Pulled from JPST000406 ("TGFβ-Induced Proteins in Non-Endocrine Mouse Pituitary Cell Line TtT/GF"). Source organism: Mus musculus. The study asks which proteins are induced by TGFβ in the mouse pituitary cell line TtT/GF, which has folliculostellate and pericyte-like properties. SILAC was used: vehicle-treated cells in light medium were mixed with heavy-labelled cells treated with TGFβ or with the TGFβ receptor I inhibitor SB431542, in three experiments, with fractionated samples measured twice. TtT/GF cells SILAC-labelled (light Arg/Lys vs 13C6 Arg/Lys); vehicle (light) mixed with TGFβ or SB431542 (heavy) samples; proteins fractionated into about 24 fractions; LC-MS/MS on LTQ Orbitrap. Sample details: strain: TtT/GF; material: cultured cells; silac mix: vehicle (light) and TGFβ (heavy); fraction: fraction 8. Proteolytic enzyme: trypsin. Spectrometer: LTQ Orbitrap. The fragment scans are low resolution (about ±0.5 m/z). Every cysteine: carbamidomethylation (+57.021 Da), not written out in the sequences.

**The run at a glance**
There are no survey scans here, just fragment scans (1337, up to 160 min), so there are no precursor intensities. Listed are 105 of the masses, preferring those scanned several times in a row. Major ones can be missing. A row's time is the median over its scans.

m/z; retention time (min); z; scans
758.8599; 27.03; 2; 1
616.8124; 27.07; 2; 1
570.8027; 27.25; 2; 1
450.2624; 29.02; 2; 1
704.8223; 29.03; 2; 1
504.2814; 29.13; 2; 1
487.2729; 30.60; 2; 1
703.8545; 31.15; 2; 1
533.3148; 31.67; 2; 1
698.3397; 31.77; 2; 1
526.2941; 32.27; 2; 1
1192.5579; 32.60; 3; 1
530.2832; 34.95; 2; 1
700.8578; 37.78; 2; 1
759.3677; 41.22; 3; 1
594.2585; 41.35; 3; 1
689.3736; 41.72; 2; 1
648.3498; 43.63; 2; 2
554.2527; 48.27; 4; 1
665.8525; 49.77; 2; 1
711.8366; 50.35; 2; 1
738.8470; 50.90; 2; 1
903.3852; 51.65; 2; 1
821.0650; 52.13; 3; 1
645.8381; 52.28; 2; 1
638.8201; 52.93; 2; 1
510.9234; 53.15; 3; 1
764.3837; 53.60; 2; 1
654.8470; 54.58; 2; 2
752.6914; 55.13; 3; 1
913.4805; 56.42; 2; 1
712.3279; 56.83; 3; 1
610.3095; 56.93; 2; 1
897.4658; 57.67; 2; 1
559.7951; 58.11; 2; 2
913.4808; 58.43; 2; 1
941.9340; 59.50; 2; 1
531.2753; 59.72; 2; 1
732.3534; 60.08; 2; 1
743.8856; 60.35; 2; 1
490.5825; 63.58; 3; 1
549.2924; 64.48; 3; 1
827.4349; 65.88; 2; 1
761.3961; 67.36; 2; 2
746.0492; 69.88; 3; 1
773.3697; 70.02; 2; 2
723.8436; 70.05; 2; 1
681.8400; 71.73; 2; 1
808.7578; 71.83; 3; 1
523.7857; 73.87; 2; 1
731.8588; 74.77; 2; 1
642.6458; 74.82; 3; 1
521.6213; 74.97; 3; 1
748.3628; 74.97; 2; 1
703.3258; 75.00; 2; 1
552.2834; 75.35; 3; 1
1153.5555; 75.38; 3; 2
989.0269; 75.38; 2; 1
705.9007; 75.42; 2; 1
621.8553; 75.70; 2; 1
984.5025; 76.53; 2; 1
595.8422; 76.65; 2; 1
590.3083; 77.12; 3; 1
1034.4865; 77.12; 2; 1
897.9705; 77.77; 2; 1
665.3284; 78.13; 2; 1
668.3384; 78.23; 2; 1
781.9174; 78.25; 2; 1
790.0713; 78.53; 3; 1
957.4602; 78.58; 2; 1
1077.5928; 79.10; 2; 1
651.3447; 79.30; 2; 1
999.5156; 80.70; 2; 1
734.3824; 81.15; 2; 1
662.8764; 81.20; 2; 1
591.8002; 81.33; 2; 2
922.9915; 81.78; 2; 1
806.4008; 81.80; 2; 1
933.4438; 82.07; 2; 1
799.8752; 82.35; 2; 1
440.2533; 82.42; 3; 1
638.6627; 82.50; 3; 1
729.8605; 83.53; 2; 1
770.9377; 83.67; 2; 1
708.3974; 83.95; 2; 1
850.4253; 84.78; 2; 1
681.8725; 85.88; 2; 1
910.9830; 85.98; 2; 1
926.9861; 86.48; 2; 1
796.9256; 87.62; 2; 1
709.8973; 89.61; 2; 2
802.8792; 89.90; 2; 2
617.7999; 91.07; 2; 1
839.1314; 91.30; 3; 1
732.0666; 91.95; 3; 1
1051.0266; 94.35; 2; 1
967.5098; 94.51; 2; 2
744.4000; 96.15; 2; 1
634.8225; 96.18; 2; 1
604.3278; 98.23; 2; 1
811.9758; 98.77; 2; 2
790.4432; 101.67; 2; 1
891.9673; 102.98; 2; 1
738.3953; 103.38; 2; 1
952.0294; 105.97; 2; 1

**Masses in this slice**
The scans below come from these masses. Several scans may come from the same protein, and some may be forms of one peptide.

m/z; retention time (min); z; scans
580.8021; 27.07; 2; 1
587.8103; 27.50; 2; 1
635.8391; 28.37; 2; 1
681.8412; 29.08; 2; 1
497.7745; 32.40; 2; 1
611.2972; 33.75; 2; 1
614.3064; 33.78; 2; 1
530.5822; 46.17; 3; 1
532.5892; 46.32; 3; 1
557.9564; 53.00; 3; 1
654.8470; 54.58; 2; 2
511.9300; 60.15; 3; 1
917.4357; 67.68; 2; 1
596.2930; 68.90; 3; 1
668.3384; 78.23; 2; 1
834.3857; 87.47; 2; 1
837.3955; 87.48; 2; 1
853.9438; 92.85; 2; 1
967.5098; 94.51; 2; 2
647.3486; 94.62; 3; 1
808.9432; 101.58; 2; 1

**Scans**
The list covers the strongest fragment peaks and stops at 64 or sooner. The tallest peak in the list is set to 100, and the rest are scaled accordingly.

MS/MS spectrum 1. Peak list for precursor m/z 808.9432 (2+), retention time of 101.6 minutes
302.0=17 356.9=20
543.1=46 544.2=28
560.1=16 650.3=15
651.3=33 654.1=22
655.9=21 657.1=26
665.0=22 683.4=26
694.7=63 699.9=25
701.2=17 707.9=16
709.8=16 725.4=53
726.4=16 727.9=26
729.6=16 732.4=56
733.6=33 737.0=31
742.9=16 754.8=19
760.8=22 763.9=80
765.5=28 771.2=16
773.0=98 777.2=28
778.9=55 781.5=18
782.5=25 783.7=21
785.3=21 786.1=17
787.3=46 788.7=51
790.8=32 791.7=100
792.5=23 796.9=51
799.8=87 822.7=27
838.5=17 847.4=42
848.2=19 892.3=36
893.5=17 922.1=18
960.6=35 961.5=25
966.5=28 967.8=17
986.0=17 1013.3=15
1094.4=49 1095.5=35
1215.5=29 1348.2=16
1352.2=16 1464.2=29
Possible identities:
1. YFLVGAGAIGCELLK(+6.02) (0.55)
2. none of these (0.45)
Source protein: Ubiquitin-like modifier-activating enzyme 1 (Uba1, Q02053) (or a close relative), if the peptide is right
Explained peaks:
y5-H2O 650.3
b6 651.3
y13++ 654.1
y6 725.4
y6 iso1 726.4
parent-H2O++ 799.8
y7 838.5
b9 892.3
b9 iso1 893.5
y9 966.5
y11 1094.4
y11 iso1 1095.5

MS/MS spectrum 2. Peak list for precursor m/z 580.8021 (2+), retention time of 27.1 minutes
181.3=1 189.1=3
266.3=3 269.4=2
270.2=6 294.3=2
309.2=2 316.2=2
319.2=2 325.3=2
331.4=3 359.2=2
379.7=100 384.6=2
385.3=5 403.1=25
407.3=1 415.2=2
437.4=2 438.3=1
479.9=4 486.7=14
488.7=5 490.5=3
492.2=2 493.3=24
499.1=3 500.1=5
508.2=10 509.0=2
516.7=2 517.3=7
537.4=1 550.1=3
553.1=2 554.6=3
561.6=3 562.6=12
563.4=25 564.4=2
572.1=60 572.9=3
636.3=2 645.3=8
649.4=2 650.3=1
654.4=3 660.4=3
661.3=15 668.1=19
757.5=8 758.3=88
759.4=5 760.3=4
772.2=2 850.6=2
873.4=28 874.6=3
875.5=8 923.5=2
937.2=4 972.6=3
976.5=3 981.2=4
Possible identities:
1. STVDPPAPSAGR(+6.02) (0.99)
Source protein: T-complex protein 1 subunit eta (Cct7, P80313)
Explained peaks:
b2 189.1
b3-H2O 270.2
y3 309.2
y8++ 379.7
b4 403.1
y10++ 486.7
y5 493.3
b5 500.1
parent-H2O++ 572.1
y7 661.3
b7 668.1
y8 758.3
y8 iso1 759.4
y9 873.4
y9 iso1 874.6
b10 923.5
y10 972.6

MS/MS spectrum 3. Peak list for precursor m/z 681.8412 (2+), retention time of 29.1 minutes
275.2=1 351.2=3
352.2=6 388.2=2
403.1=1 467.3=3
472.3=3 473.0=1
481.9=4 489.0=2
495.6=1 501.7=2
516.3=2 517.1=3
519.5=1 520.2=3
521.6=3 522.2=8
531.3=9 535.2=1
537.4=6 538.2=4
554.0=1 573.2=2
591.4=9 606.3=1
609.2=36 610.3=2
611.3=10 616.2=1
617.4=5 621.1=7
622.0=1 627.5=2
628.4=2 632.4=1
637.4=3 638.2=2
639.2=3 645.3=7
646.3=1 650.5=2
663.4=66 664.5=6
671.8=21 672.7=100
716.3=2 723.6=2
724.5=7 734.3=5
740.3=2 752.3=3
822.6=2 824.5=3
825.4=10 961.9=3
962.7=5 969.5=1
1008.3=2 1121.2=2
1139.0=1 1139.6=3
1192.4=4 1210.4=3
Possible identities:
1. EGDVHTLGCGIAK(+6.02) (0.99)
Source protein: Integrin alpha-V (Itgav, P43406)
Explained peaks:
y9++ 481.9
b5-H2O 520.2
y10-H2O++ 522.2
y10++ 531.3
b5 538.2
y6 611.3
y12++ 617.4
b6 639.2
parent-H2O++ 672.7
y7 724.5
b7-H2O 734.3
b7 752.3
y8 825.4
y9 962.7
b11 1139.6

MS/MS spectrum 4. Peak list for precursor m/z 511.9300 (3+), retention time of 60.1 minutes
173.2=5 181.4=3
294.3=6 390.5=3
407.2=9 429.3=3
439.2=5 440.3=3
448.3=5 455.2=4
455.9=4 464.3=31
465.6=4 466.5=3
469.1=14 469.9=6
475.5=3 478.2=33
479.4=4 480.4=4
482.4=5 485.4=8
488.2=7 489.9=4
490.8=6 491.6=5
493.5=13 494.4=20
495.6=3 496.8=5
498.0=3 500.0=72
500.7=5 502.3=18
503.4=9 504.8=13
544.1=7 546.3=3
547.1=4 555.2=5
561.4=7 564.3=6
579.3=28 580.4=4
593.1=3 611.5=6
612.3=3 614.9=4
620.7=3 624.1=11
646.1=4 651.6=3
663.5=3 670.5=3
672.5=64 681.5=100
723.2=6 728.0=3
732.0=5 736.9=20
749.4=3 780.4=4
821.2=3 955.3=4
Possible identities:
1. ATDCVGHDVATLLR(+6.02) (0.99)
Source protein: Hexokinase-1 (Hk1, P17710)
Explained peaks:
y2 294.3
y3 407.2
b9-H2O++ 469.1
b9++ 478.2
y9++ 494.4
b10-H2O++ 504.8
b5 547.1
b11++ 564.3
y5 579.3
y5 iso1 580.4
y11++ 624.1
y12-H2O++ 672.5
y12++ 681.5
y13++ 732.0
b9 955.3

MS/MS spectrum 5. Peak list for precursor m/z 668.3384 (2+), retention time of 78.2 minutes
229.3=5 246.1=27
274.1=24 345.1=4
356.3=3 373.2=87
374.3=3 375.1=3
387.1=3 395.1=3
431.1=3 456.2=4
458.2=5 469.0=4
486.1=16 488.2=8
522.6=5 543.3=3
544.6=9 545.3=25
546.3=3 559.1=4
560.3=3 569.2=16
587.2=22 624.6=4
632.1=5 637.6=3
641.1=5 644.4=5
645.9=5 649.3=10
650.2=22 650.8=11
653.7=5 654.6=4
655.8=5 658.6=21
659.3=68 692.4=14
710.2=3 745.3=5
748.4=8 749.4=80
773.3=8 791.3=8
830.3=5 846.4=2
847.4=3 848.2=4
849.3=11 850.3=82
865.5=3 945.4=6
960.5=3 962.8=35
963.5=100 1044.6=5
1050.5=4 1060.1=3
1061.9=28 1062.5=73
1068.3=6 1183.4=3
Possible identities:
1. CLVLTGFGGYDK(+6.02) (0.99)
Source protein: Synaptic vesicle membrane protein VAT-1 homolog (Vat1, Q62465)
Explained peaks:
a2 246.1
b2 274.1
a3 345.1
b3 373.2
b3 iso1 374.3
y7++ 375.1
y3 431.1
a4 458.2
b4 486.1
y4 488.2
y5 545.3
y5 iso1 546.3
b5-H2O 569.2
b5 587.2
b6 644.4
parent-H2O++ 659.3
y6 692.4
y7 749.4
b7-H2O 773.3
b7 791.3
b8-H2O 830.3
b8 848.2
y8 850.3
y9-H2O 945.4
y9 963.5
y10-H2O 1044.6
b10-H2O 1050.5
y10 1062.5
b10 1068.3
b11 1183.4

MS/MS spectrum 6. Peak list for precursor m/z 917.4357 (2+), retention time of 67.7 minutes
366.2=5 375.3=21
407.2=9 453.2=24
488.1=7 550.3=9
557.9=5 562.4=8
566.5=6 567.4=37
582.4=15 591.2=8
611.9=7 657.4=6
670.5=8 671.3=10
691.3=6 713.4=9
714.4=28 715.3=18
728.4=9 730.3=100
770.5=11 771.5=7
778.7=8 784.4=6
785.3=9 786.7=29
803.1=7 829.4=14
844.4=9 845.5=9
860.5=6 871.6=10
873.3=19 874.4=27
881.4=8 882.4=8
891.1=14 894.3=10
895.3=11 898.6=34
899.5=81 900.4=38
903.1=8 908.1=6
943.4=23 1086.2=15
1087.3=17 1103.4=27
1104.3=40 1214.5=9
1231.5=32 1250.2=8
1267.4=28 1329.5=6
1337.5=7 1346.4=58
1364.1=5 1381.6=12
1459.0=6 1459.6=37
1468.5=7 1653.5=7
Possible identities:
1. NFILDQCNVYNSGQR(+6.02) (0.99)
Source protein: Heterogeneous nuclear ribonucleoprotein U-like protein 2 (Hnrnpul2, Q00PI9)
Explained peaks:
y3 366.2
b3 375.3
y4 453.2
b4 488.1
y5-NH3 550.3
y5 567.4
b6-H2O or y6-NH3 713.4
b6-NH3 714.4
y6 730.3
y13++ 786.7
y7 829.4
y14++ 860.5
b7-H2O 873.3
b7-NH3 874.4
b7 891.1
y8 943.4
b9-NH3 1087.3
y9 1103.4
b9 1104.3
y10-NH3 1214.5
y10 1231.5
b10 1267.4
y11-NH3 1329.5
y11 1346.4
b11 1381.6
y12 1459.6
b12 1468.5
b14 1653.5

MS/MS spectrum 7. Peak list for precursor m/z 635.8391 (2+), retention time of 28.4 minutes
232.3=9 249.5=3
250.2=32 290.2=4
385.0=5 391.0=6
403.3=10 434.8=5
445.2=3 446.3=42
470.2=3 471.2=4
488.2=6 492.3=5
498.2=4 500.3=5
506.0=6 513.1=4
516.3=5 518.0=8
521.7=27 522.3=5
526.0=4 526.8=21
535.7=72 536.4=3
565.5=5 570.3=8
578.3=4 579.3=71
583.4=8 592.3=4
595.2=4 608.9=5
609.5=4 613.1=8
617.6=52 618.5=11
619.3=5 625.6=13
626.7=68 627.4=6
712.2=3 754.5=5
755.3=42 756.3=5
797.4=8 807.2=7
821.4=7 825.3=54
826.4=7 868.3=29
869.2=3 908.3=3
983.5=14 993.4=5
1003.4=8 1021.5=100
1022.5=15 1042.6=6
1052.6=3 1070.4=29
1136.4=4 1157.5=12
Possible identities:
1. ISSDLDGHPVPK(+6.02) (0.99)
Source protein: Transketolase (Tkt, P40142)
Explained peaks:
y2-H2O 232.3
y2 250.2
b4-H2O 385.0
b4 403.3
y8++ 434.8
y4 446.3
a5 488.2
y9++ 492.3
b5-H2O 498.2
b5 516.3
y10-H2O++ 526.8
y10++ 535.7
y11-H2O++ 570.3
y11++ 579.3
y5 583.4
parent-H2O++ 626.7
y7 755.3
y7 iso1 756.3
a8 797.4
b8-H2O 807.2
b8 825.3
b8 iso1 826.4
y8 868.3
y8 iso1 869.2
y9 983.5
a10 993.4
b10-H2O 1003.4
b10 1021.5
b10 iso1 1022.5
y10-H2O 1052.6
y10 1070.4
y11 1157.5

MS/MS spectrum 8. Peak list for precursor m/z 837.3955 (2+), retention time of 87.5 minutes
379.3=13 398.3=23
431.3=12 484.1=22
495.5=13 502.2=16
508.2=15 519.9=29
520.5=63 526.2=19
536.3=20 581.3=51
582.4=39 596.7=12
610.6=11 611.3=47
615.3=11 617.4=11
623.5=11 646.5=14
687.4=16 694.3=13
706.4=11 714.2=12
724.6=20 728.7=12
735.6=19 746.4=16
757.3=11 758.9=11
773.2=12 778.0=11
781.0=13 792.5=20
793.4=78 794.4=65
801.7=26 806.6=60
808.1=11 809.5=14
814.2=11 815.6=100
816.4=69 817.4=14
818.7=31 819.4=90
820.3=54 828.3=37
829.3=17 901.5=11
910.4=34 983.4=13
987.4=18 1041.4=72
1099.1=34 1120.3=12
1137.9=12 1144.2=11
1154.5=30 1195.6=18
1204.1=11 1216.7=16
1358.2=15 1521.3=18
Possible identities:
1. TLSSMIMADTSGYYK(+6.02) (0.99)
Source protein: Annexin A8 (Anxa8, O35640)
Explained peaks:
b5-H2O 502.2
y4 536.3
b6-H2O 615.3
y6-H2O 706.4
b7-H2O 746.4
parent-H2O++ 828.3
y8 910.4
y9 1041.4
y10 1154.5
b12 1195.6

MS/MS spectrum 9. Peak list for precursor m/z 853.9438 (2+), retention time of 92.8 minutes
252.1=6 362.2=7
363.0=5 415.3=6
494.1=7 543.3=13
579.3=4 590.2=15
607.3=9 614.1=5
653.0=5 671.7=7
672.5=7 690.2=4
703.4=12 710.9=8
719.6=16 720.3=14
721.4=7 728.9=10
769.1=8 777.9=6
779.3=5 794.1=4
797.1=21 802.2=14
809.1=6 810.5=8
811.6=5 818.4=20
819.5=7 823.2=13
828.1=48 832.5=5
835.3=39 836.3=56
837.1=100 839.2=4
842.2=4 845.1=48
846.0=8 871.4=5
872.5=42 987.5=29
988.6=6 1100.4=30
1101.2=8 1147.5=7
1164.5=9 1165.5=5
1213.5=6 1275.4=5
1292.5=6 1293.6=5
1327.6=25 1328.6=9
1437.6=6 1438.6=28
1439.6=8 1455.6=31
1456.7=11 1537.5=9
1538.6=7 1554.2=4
Possible identities:
1. NHQNLLDSLEQYVK(+6.02) (0.99)
Source protein: Ubiquitin carboxyl-terminal hydrolase 9X (Usp9x, P70398) (or a close relative)
Explained peaks:
b3-H2O 362.2
y3 415.3
b4 494.1
y4 543.3
a5 579.3
b5-NH3 590.2
b5 607.3
b6-NH3 703.4
y13++ 797.1
b7-NH3 818.4
b7-NH3 iso1 819.5
b7 835.3
parent-H2O++ 845.1
y7 872.5
y8 987.5
y8 iso1 988.6
y9 1100.4
y9 iso1 1101.2
b10-NH3 1147.5
b10 1164.5
b10 iso1 1165.5
y10 1213.5
b11-NH3 1275.4
b11 1292.5
b11 iso1 1293.6
y11 1327.6
y11 iso1 1328.6
b12-NH3 or y12-NH3 1438.6
y12 or b12 1455.6
b13-NH3 1537.5
b13-NH3 iso1 1538.6

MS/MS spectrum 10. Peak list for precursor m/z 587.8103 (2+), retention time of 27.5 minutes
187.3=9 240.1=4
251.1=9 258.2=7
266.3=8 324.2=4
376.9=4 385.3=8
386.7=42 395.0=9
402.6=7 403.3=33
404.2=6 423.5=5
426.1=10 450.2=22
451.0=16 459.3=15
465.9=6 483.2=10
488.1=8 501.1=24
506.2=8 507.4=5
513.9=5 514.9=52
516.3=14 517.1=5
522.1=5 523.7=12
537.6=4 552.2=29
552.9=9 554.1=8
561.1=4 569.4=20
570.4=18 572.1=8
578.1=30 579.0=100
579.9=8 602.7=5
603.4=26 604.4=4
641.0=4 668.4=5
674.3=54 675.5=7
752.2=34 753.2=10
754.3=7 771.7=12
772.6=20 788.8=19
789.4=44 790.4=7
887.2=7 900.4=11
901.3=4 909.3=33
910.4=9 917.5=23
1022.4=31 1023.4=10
Possible identities:
1. AGEQDASIHLK(+6.02) (0.99)
Source protein: Neural cell adhesion molecule 1 (Ncam1, P13595)
Explained peaks:
b3-H2O 240.1
b3 258.2
y2 266.3
y3 403.3
y3 iso1 404.2
y8-H2O++ 450.2
y8++ 459.3
b5-H2O 483.2
b5 501.1
y9-H2O++ 514.9
y4 516.3
y4 iso1 517.1
y9++ 523.7
y10++ 552.2
b6 572.1
parent-H2O++ 579.0
y5 603.4
y5 iso1 604.4
y6 674.3
y6 iso1 675.5
y7 789.4
y7 iso1 790.4
y8-NH3 900.4
y8-NH3 iso1 901.3
b9 909.3
b9 iso1 910.4
y8 917.5
b10 1022.4
b10 iso1 1023.4

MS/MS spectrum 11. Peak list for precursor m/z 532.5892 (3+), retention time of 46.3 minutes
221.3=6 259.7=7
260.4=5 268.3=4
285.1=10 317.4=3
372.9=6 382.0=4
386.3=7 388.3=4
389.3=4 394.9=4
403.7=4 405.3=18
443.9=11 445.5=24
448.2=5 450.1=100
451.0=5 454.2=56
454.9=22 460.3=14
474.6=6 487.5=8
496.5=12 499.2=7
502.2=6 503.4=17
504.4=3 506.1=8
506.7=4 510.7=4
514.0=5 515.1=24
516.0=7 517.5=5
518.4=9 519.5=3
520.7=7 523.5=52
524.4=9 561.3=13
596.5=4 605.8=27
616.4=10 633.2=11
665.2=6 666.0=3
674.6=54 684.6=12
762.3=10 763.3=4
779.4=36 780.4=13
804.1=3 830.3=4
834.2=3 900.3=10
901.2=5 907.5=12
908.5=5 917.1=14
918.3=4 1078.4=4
Possible identities:
1. TFHFDSVEDIHSR(+6.02) (0.99)
Source protein: Leukocyte elastase inhibitor A (Serpinb1a, Q9D154)
Explained peaks:
y4++ 259.7
y2 268.3
b3 386.3
y3-NH3 388.3
y3 405.3
b11+++ or y11-H2O+++ 443.9
y11+++ 450.1
y8++ 474.6
b4-H2O 515.1
b4-H2O iso1 516.0
y4 518.4
y4 iso1 519.5
y9-H2O++ 523.5
y10++ 605.8
y5-NH3 616.4
y5 633.2
y11++ 674.6
y6 762.3
y6 iso1 763.3
b7 834.2
b9 1078.4

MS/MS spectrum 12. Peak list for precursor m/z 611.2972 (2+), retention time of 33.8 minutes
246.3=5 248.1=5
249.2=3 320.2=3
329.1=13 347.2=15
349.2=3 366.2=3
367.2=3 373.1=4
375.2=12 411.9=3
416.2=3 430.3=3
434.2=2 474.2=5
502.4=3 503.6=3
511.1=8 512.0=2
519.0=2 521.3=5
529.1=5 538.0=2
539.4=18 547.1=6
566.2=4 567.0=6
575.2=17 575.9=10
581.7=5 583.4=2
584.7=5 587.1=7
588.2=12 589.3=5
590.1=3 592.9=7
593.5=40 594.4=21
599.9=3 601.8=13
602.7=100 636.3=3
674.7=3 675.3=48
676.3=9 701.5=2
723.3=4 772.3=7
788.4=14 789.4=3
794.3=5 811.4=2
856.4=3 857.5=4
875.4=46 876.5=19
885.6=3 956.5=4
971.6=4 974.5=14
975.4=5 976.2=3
Possible identities:
1. CSVSLSNVEAR (0.99)
Source protein: Cytosolic phospholipase A2 (Pla2g4a, P47713)
Explained peaks:
y2 246.3
b2 248.1
b3-H2O 329.1
b3 347.2
y3 375.2
b4-H2O 416.2
b4 434.2
y4 474.2
b5 547.1
y5 588.2
y5 iso1 589.3
parent-H2O++ 602.7
y6 675.3
y6 iso1 676.3
y7 788.4
y7 iso1 789.4
y8-H2O 857.5
y8 875.4
y8 iso1 876.5
y9-H2O 956.5
y9 974.5
y9 iso1 975.4

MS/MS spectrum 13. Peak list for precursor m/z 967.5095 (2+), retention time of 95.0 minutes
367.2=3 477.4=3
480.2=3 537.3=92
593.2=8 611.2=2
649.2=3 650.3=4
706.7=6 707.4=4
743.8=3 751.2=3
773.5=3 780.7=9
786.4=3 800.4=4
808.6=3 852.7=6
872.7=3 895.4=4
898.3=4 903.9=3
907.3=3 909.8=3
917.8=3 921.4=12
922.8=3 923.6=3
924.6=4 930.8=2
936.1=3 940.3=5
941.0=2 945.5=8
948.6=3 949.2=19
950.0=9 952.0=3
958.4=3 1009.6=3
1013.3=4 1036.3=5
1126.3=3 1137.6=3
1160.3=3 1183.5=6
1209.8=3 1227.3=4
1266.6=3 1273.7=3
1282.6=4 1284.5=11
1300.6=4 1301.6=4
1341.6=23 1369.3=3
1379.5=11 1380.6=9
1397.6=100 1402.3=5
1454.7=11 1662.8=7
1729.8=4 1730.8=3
Possible identities:
1. DNHLLGTFDLTGIPPAPR (0.99)
Source protein: Endoplasmic reticulum chaperone BiP (Hspa5, P20029)
Explained peaks:
b3 367.2
b4 480.2
y5 537.3
b5 593.2
y7 707.4
b7 751.2
b8 898.3
y9 921.4
parent-H2O++ 958.4
b9 1013.3
y10 1036.3
b10 1126.3
y11 1183.5
b11 1227.3
b12 or y12 1284.5
y13 1341.6
b13-H2O 1379.5
b13 1397.6
y14 1454.7
b16 1662.8

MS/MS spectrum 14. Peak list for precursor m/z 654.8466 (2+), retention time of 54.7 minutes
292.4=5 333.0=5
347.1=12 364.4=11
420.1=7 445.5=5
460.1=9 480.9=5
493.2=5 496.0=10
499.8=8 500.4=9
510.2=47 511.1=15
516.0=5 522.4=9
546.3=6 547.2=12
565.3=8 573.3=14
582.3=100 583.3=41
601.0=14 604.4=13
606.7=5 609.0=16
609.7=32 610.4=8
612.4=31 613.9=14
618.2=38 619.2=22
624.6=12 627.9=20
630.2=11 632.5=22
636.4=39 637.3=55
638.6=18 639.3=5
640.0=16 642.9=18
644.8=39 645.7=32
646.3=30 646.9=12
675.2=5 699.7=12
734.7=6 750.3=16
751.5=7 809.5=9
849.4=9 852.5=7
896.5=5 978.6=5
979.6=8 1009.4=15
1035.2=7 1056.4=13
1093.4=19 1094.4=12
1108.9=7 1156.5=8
Possible identities:
1. TNDEVIHSIFK(+6.02) (0.99)
Source protein: Transportin-3 (Tnpo3, Q6P2B1)
Explained peaks:
b4 460.1
y8-H2O++ 480.9
y4 500.4
y9++ 547.2
y10++ 604.4
y5 637.3
y6 750.3
y6 iso1 751.5
y7 849.4
b8 896.5
y8 978.6
b9 1009.4
y9 1093.4
y9 iso1 1094.4
b10 1156.5

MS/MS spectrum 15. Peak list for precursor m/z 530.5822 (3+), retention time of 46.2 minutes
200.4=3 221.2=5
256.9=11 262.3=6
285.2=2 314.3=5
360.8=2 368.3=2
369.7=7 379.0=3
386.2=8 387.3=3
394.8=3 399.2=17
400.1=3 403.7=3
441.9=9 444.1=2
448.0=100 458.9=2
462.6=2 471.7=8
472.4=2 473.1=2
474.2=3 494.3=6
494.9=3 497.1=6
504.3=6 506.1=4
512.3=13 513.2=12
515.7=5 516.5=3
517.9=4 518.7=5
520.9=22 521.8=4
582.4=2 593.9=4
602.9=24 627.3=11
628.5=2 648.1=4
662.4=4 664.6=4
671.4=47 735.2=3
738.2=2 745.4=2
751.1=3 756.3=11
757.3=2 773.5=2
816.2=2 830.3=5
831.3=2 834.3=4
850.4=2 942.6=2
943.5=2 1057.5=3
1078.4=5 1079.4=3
Relative to scan 11, the neutral mass is about 6.02 Da lighter. The peaks in common include that scan's b3 and b9. Shifted by that mass, divided by the ion's charge: scan 11's y2 to 262.3, y3 to 399.2, y4 to 512.3, y4++ to 256.9, y5 to 627.3.
Possible identities:
1. TFHFDSVEDIHSR (0.99)
Source protein: Leukocyte elastase inhibitor A (Serpinb1a, Q9D154)
Explained peaks:
a2 221.2
y4++ 256.9
y2 262.3
b3 386.2
y3 399.2
y3 iso1 400.1
y11-H2O+++ 441.9
y11+++ 448.0
y8++ 471.7
y4-H2O 494.3
y4 512.3
y10++ 602.9
y5 627.3
y5 iso1 628.5
y11++ 671.4
b6 735.2
y6 756.3
y6 iso1 757.3
y9 1057.5
b9 1078.4
b9 iso1 1079.4

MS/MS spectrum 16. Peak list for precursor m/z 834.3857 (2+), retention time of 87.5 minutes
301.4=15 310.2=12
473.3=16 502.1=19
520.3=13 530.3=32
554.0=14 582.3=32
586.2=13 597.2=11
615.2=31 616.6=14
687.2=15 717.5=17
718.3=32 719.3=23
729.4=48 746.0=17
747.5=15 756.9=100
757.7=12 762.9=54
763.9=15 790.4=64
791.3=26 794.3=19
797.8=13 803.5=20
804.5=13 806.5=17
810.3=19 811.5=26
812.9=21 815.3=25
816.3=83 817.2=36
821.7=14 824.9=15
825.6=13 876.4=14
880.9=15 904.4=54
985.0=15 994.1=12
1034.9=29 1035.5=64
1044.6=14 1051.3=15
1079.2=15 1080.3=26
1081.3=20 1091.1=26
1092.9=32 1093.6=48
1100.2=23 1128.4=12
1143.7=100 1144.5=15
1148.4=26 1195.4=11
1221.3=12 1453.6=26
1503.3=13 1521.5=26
Relative to scan 8, the neutral mass is about 6.02 Da lighter. Recurring here: scan 8's b12. Shifted by that mass: scan 8's y4 to 530.3, y8 to 904.4, y9 to 1035.5, y10 to 1148.4.
Possible identities:
1. TLSSMIMADTSGYYK (0.99)
Source protein: Annexin A8 (Anxa8, O35640)
Explained peaks:
y2 310.2
y3 473.3
b5-H2O 502.1
b5 520.3
y4 530.3
b6-H2O 615.2
y6 718.3
y7-H2O 815.3
parent-H2O++ 825.6
y8 904.4
y9 1035.5
y10 1148.4
b12 1195.4
y13 1453.6
b14 1521.5

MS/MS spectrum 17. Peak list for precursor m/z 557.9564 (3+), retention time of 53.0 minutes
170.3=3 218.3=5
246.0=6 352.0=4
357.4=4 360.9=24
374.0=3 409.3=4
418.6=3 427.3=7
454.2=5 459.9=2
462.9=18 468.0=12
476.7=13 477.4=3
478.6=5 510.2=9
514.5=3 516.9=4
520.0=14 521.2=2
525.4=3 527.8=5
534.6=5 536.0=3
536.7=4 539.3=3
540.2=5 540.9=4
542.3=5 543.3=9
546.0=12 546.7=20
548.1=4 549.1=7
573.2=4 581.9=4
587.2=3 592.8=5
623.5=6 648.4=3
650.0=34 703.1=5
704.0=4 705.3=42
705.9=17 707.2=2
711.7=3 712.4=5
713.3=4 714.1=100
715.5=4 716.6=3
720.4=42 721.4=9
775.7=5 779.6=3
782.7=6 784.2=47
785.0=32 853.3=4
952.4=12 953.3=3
Possible identities:
1. NMQNVEHVPLTLDR(+6.02) (0.99)
Source protein: Proteasome subunit beta type-1 (Psmb1, O09061)
Explained peaks:
b2 246.0
y6++ 360.9
y3 409.3
b8-H2O++ or b8-NH3++ 468.0
b8++ 476.7
y4 510.2
y13+++ 520.0
y9++ 543.3
b10++ 581.9
b5 587.2
y10++ 592.8
y11++ 650.0
y12++ 714.1
y6 720.4
y6 iso1 721.4
b7 853.3
b8 952.4
b8 iso1 953.3

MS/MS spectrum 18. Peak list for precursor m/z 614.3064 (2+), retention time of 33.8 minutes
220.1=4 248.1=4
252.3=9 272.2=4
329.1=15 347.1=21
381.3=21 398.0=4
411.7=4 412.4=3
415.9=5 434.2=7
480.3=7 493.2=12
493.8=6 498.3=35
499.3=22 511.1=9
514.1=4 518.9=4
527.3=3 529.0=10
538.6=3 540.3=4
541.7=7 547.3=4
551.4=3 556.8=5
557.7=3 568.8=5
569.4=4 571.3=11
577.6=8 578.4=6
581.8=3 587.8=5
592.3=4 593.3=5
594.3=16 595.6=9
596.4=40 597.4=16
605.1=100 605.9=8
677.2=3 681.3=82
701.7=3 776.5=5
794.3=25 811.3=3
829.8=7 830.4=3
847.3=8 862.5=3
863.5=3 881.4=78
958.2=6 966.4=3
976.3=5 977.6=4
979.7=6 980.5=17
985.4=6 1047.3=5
Relative to scan 12, this peptide measures about 6.02 Da heavier. Shared peaks include that scan's b2, b3, b4 and b5. Shifted by that mass: that scan's y2 to 252.3, y3 to 381.3, y4 to 480.3, y5 to 594.3, y6 to 681.3.
Possible identities:
1. CSVSLSNVEAR(+6.02) (0.99)
Source protein: Cytosolic phospholipase A2 (Pla2g4a, P47713)
Explained peaks:
a2 220.1
b2 248.1
y2 252.3
b3-H2O 329.1
b3 347.1
y3 381.3
b4 434.2
y4 480.3
b5 547.3
y5 594.3
parent-H2O++ 605.1
y6 681.3
y7-H2O 776.5
y7 794.3
b8-NH3 830.4
b8 847.3
y8-H2O 863.5
y8 881.4
b9 976.3
y9 980.5
b10 1047.3

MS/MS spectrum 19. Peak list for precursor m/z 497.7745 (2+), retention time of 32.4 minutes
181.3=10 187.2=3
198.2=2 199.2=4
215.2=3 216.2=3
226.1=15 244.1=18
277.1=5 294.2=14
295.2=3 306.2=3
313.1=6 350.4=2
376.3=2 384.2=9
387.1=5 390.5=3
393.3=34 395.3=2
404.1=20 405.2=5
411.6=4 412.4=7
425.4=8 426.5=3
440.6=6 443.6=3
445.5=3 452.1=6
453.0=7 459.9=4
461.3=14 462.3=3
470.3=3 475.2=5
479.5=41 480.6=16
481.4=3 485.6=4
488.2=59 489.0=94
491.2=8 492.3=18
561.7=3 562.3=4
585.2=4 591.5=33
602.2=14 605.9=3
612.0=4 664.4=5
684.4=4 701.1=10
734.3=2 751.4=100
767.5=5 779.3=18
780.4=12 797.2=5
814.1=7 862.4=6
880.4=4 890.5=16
Possible identities:
1. NECVVVIR(+6.02) (0.99)
Source protein: Eukaryotic translation initiation factor 2 subunit 1 (Eif2s1, Q6ZWX6)
Explained peaks:
y1 181.3
b2-H2O 226.1
b2 244.1
y2-NH3 277.1
y2 294.2
b3-NH3 387.1
y3 393.3
b3 404.1
b3 iso1 405.2
parent-H2O++ 489.0
y4 492.3
b5-NH3 585.2
y5 591.5
b5 602.2
y6 751.4
y7-H2O 862.4
y7 880.4

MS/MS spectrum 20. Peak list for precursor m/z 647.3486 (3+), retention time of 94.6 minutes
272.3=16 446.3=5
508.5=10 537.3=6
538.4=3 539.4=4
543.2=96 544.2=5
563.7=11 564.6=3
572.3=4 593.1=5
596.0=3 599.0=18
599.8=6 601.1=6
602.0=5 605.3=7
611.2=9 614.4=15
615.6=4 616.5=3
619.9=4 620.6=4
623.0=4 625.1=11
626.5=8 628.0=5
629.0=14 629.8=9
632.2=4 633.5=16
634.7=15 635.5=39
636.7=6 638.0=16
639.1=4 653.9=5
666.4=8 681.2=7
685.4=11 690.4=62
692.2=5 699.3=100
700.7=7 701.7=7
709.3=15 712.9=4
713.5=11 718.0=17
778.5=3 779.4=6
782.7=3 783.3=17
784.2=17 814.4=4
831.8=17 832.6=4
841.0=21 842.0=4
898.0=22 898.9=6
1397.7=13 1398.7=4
Relative to scan 13, this peptide measures about 6.02 Da heavier. Shared peaks include that scan's b5 and b13. Moved by the same mass: that scan's y5 to 543.2, y7 to 713.5.
Possible identities:
1. DNHLLGTFDLTGIPPAPR(+6.02) (0.90)
Source protein: Endoplasmic reticulum chaperone BiP (Hspa5, P20029)
Explained peaks:
y5++ 272.3
y4 446.3
y5 543.2
y5 iso1 544.2
b10++ 563.7
b5 593.1
b11-H2O++ 605.3
b11++ 614.4
b6-H2O 632.2
b13-H2O++ 690.4
b13++ 699.3
y7 713.5
y8 814.4
b16++ 831.8
b13 1397.7
b13 iso1 1398.7

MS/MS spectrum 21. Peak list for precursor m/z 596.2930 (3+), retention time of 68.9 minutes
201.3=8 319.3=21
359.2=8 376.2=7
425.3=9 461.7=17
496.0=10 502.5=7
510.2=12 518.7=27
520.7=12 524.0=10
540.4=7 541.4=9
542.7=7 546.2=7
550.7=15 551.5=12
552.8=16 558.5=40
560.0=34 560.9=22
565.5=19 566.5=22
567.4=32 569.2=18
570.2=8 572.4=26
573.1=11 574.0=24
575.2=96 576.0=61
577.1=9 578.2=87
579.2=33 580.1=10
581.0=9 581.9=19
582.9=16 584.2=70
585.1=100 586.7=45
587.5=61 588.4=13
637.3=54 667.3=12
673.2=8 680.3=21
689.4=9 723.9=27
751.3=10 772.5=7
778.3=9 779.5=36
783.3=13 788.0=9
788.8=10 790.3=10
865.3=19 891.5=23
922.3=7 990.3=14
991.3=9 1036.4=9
Possible identities:
1. NPEISHMLNNPDIMR(+6.02) (0.99)
Source protein: Ubiquilin-1 (Ubqln1, Q8R317)
Explained peaks:
y5++ 319.3
y6++ 376.2
y3 425.3
b8++ 461.7
b9++ 518.7
y4 540.4
b5 541.4
y9-H2O++ 546.2
y14+++ 558.5
y5 637.3
y11++ 667.3
y12++ 723.9
y6 751.3
y13++ 788.8
y7 865.3
b8 922.3
b9 1036.4

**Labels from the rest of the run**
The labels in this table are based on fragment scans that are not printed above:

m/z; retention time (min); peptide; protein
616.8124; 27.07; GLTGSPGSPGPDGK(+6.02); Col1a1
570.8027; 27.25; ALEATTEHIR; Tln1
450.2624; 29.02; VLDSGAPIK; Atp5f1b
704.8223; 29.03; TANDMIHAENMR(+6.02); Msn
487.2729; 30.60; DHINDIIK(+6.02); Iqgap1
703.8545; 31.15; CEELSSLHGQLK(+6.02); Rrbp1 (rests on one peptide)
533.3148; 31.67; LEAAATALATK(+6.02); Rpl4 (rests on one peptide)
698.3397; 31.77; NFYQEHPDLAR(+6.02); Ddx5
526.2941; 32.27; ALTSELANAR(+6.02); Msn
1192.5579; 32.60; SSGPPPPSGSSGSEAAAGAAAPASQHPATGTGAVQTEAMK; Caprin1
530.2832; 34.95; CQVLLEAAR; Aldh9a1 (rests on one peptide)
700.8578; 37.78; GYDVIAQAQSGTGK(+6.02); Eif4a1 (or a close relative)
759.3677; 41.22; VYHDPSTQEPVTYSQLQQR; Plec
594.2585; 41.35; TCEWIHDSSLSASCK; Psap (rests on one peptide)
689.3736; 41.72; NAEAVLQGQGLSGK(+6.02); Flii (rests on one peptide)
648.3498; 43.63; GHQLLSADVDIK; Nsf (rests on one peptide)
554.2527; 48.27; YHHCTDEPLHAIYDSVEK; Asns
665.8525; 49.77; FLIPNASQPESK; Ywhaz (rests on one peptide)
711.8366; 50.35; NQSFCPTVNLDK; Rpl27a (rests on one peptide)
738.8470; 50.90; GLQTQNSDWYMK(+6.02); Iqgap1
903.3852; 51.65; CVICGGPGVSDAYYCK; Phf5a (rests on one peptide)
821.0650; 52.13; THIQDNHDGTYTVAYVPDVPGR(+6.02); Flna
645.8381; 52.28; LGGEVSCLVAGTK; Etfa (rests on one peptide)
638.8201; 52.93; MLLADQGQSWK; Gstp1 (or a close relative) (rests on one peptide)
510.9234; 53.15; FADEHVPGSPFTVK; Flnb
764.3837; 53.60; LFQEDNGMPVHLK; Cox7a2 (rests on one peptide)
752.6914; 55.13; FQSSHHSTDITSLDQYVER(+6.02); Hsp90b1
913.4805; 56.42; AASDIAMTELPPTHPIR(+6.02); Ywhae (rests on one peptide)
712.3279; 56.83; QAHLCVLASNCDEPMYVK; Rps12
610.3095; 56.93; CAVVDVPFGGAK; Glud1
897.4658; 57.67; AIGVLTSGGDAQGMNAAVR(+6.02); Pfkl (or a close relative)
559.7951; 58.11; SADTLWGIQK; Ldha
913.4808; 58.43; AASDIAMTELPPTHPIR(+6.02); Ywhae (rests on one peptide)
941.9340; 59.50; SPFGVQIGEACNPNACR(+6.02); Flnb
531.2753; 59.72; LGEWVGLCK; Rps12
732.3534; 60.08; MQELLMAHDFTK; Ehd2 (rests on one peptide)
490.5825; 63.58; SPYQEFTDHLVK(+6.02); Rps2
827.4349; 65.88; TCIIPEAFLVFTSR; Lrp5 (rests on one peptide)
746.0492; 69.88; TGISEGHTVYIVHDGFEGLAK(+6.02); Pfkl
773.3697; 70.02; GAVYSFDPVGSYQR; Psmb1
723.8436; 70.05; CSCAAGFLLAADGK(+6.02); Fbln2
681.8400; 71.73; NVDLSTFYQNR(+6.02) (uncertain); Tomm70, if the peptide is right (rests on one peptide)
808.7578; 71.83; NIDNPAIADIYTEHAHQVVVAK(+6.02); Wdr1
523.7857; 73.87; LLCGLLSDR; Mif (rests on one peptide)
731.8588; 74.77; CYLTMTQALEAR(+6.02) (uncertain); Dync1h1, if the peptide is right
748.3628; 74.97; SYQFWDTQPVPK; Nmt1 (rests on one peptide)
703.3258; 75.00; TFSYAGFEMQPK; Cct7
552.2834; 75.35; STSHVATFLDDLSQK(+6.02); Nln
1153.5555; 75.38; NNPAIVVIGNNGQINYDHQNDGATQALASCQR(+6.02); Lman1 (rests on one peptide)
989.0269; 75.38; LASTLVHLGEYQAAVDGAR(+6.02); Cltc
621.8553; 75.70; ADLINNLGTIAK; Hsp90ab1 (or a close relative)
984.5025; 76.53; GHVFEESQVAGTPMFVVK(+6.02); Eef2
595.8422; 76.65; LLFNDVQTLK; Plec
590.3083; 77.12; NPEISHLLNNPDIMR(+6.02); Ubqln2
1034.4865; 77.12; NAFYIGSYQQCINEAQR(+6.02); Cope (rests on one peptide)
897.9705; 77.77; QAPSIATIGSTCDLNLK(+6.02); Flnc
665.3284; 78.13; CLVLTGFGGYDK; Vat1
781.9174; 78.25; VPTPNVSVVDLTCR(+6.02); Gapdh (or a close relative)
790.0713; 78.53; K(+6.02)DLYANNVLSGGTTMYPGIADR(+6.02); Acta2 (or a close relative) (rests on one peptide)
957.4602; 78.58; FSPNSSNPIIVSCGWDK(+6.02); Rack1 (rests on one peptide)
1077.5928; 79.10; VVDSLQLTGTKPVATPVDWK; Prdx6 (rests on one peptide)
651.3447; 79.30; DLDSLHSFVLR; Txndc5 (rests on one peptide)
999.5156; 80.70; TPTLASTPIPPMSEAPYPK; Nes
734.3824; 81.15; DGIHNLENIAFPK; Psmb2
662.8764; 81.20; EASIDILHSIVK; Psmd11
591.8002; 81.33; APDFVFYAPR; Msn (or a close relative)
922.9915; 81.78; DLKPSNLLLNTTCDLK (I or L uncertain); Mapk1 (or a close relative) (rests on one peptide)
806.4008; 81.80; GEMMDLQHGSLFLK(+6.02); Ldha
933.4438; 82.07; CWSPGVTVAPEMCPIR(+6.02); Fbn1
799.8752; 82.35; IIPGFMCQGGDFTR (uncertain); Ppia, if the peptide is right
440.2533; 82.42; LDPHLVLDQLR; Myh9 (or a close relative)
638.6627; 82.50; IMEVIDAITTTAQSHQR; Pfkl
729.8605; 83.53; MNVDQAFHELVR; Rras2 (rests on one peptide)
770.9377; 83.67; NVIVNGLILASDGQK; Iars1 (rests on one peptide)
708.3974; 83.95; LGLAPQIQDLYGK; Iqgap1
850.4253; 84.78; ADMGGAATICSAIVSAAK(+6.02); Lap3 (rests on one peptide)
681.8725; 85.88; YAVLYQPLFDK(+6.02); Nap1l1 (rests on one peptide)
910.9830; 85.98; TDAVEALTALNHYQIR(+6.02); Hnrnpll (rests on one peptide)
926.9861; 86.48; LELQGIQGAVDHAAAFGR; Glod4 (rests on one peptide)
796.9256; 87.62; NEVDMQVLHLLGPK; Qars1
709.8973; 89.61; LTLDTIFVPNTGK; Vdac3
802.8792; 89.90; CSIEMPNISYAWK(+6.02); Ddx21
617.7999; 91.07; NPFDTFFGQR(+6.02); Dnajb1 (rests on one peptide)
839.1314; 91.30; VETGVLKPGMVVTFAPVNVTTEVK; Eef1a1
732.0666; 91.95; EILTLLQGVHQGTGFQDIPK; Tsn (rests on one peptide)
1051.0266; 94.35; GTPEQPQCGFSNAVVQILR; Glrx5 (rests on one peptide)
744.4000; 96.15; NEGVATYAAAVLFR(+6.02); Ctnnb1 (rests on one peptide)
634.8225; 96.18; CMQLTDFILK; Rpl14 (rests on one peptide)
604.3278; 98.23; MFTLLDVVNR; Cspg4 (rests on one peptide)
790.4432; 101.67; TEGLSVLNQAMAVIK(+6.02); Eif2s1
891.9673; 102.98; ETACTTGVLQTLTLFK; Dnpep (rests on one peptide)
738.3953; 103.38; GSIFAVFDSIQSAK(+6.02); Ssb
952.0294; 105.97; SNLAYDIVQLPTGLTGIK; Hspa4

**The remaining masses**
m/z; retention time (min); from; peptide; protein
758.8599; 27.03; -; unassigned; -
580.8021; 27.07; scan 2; STVDPPAPSAGR(+6.02); Cct7
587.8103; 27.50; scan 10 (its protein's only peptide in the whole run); AGEQDASIHLK(+6.02); Ncam1 (rests on one peptide)
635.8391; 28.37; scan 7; ISSDLDGHPVPK(+6.02); Tkt
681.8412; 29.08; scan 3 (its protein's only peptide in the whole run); EGDVHTLGCGIAK(+6.02); Itgav (rests on one peptide)
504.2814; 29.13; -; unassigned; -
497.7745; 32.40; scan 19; NECVVVIR(+6.02); Eif2s1
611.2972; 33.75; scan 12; CSVSLSNVEAR; Pla2g4a
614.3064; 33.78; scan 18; CSVSLSNVEAR(+6.02); Pla2g4a
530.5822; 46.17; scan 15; TFHFDSVEDIHSR; Serpinb1a
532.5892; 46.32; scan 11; TFHFDSVEDIHSR(+6.02); Serpinb1a
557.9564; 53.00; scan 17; NMQNVEHVPLTLDR(+6.02); Psmb1
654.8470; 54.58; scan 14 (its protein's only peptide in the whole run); TNDEVIHSIFK(+6.02); Tnpo3 (rests on one peptide)
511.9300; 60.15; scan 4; ATDCVGHDVATLLR(+6.02); Hk1
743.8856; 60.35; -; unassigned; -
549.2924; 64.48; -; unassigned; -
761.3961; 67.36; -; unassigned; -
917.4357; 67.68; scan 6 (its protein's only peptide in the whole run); NFILDQCNVYNSGQR(+6.02); Hnrnpul2 (rests on one peptide)
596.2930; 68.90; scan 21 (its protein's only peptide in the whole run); NPEISHMLNNPDIMR(+6.02); Ubqln1 (rests on one peptide)
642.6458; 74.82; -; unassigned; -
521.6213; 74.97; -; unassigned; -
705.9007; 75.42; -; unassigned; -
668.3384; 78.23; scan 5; CLVLTGFGGYDK(+6.02); Vat1
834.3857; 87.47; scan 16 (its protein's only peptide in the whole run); TLSSMIMADTSGYYK; Anxa8 (rests on one peptide)
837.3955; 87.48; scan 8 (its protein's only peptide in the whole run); TLSSMIMADTSGYYK(+6.02); Anxa8 (rests on one peptide)
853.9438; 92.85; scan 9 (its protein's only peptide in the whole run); NHQNLLDSLEQYVK(+6.02); Usp9x (or a close relative) (rests on one peptide)
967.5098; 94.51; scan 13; DNHLLGTFDLTGIPPAPR; Hspa5
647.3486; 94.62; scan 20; DNHLLGTFDLTGIPPAPR(+6.02); Hspa5
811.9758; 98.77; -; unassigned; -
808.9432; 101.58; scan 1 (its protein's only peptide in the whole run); YFLVGAGAIGCELLK(+6.02) (uncertain); Uba1 (or a close relative), if the peptide is right (rests on one peptide)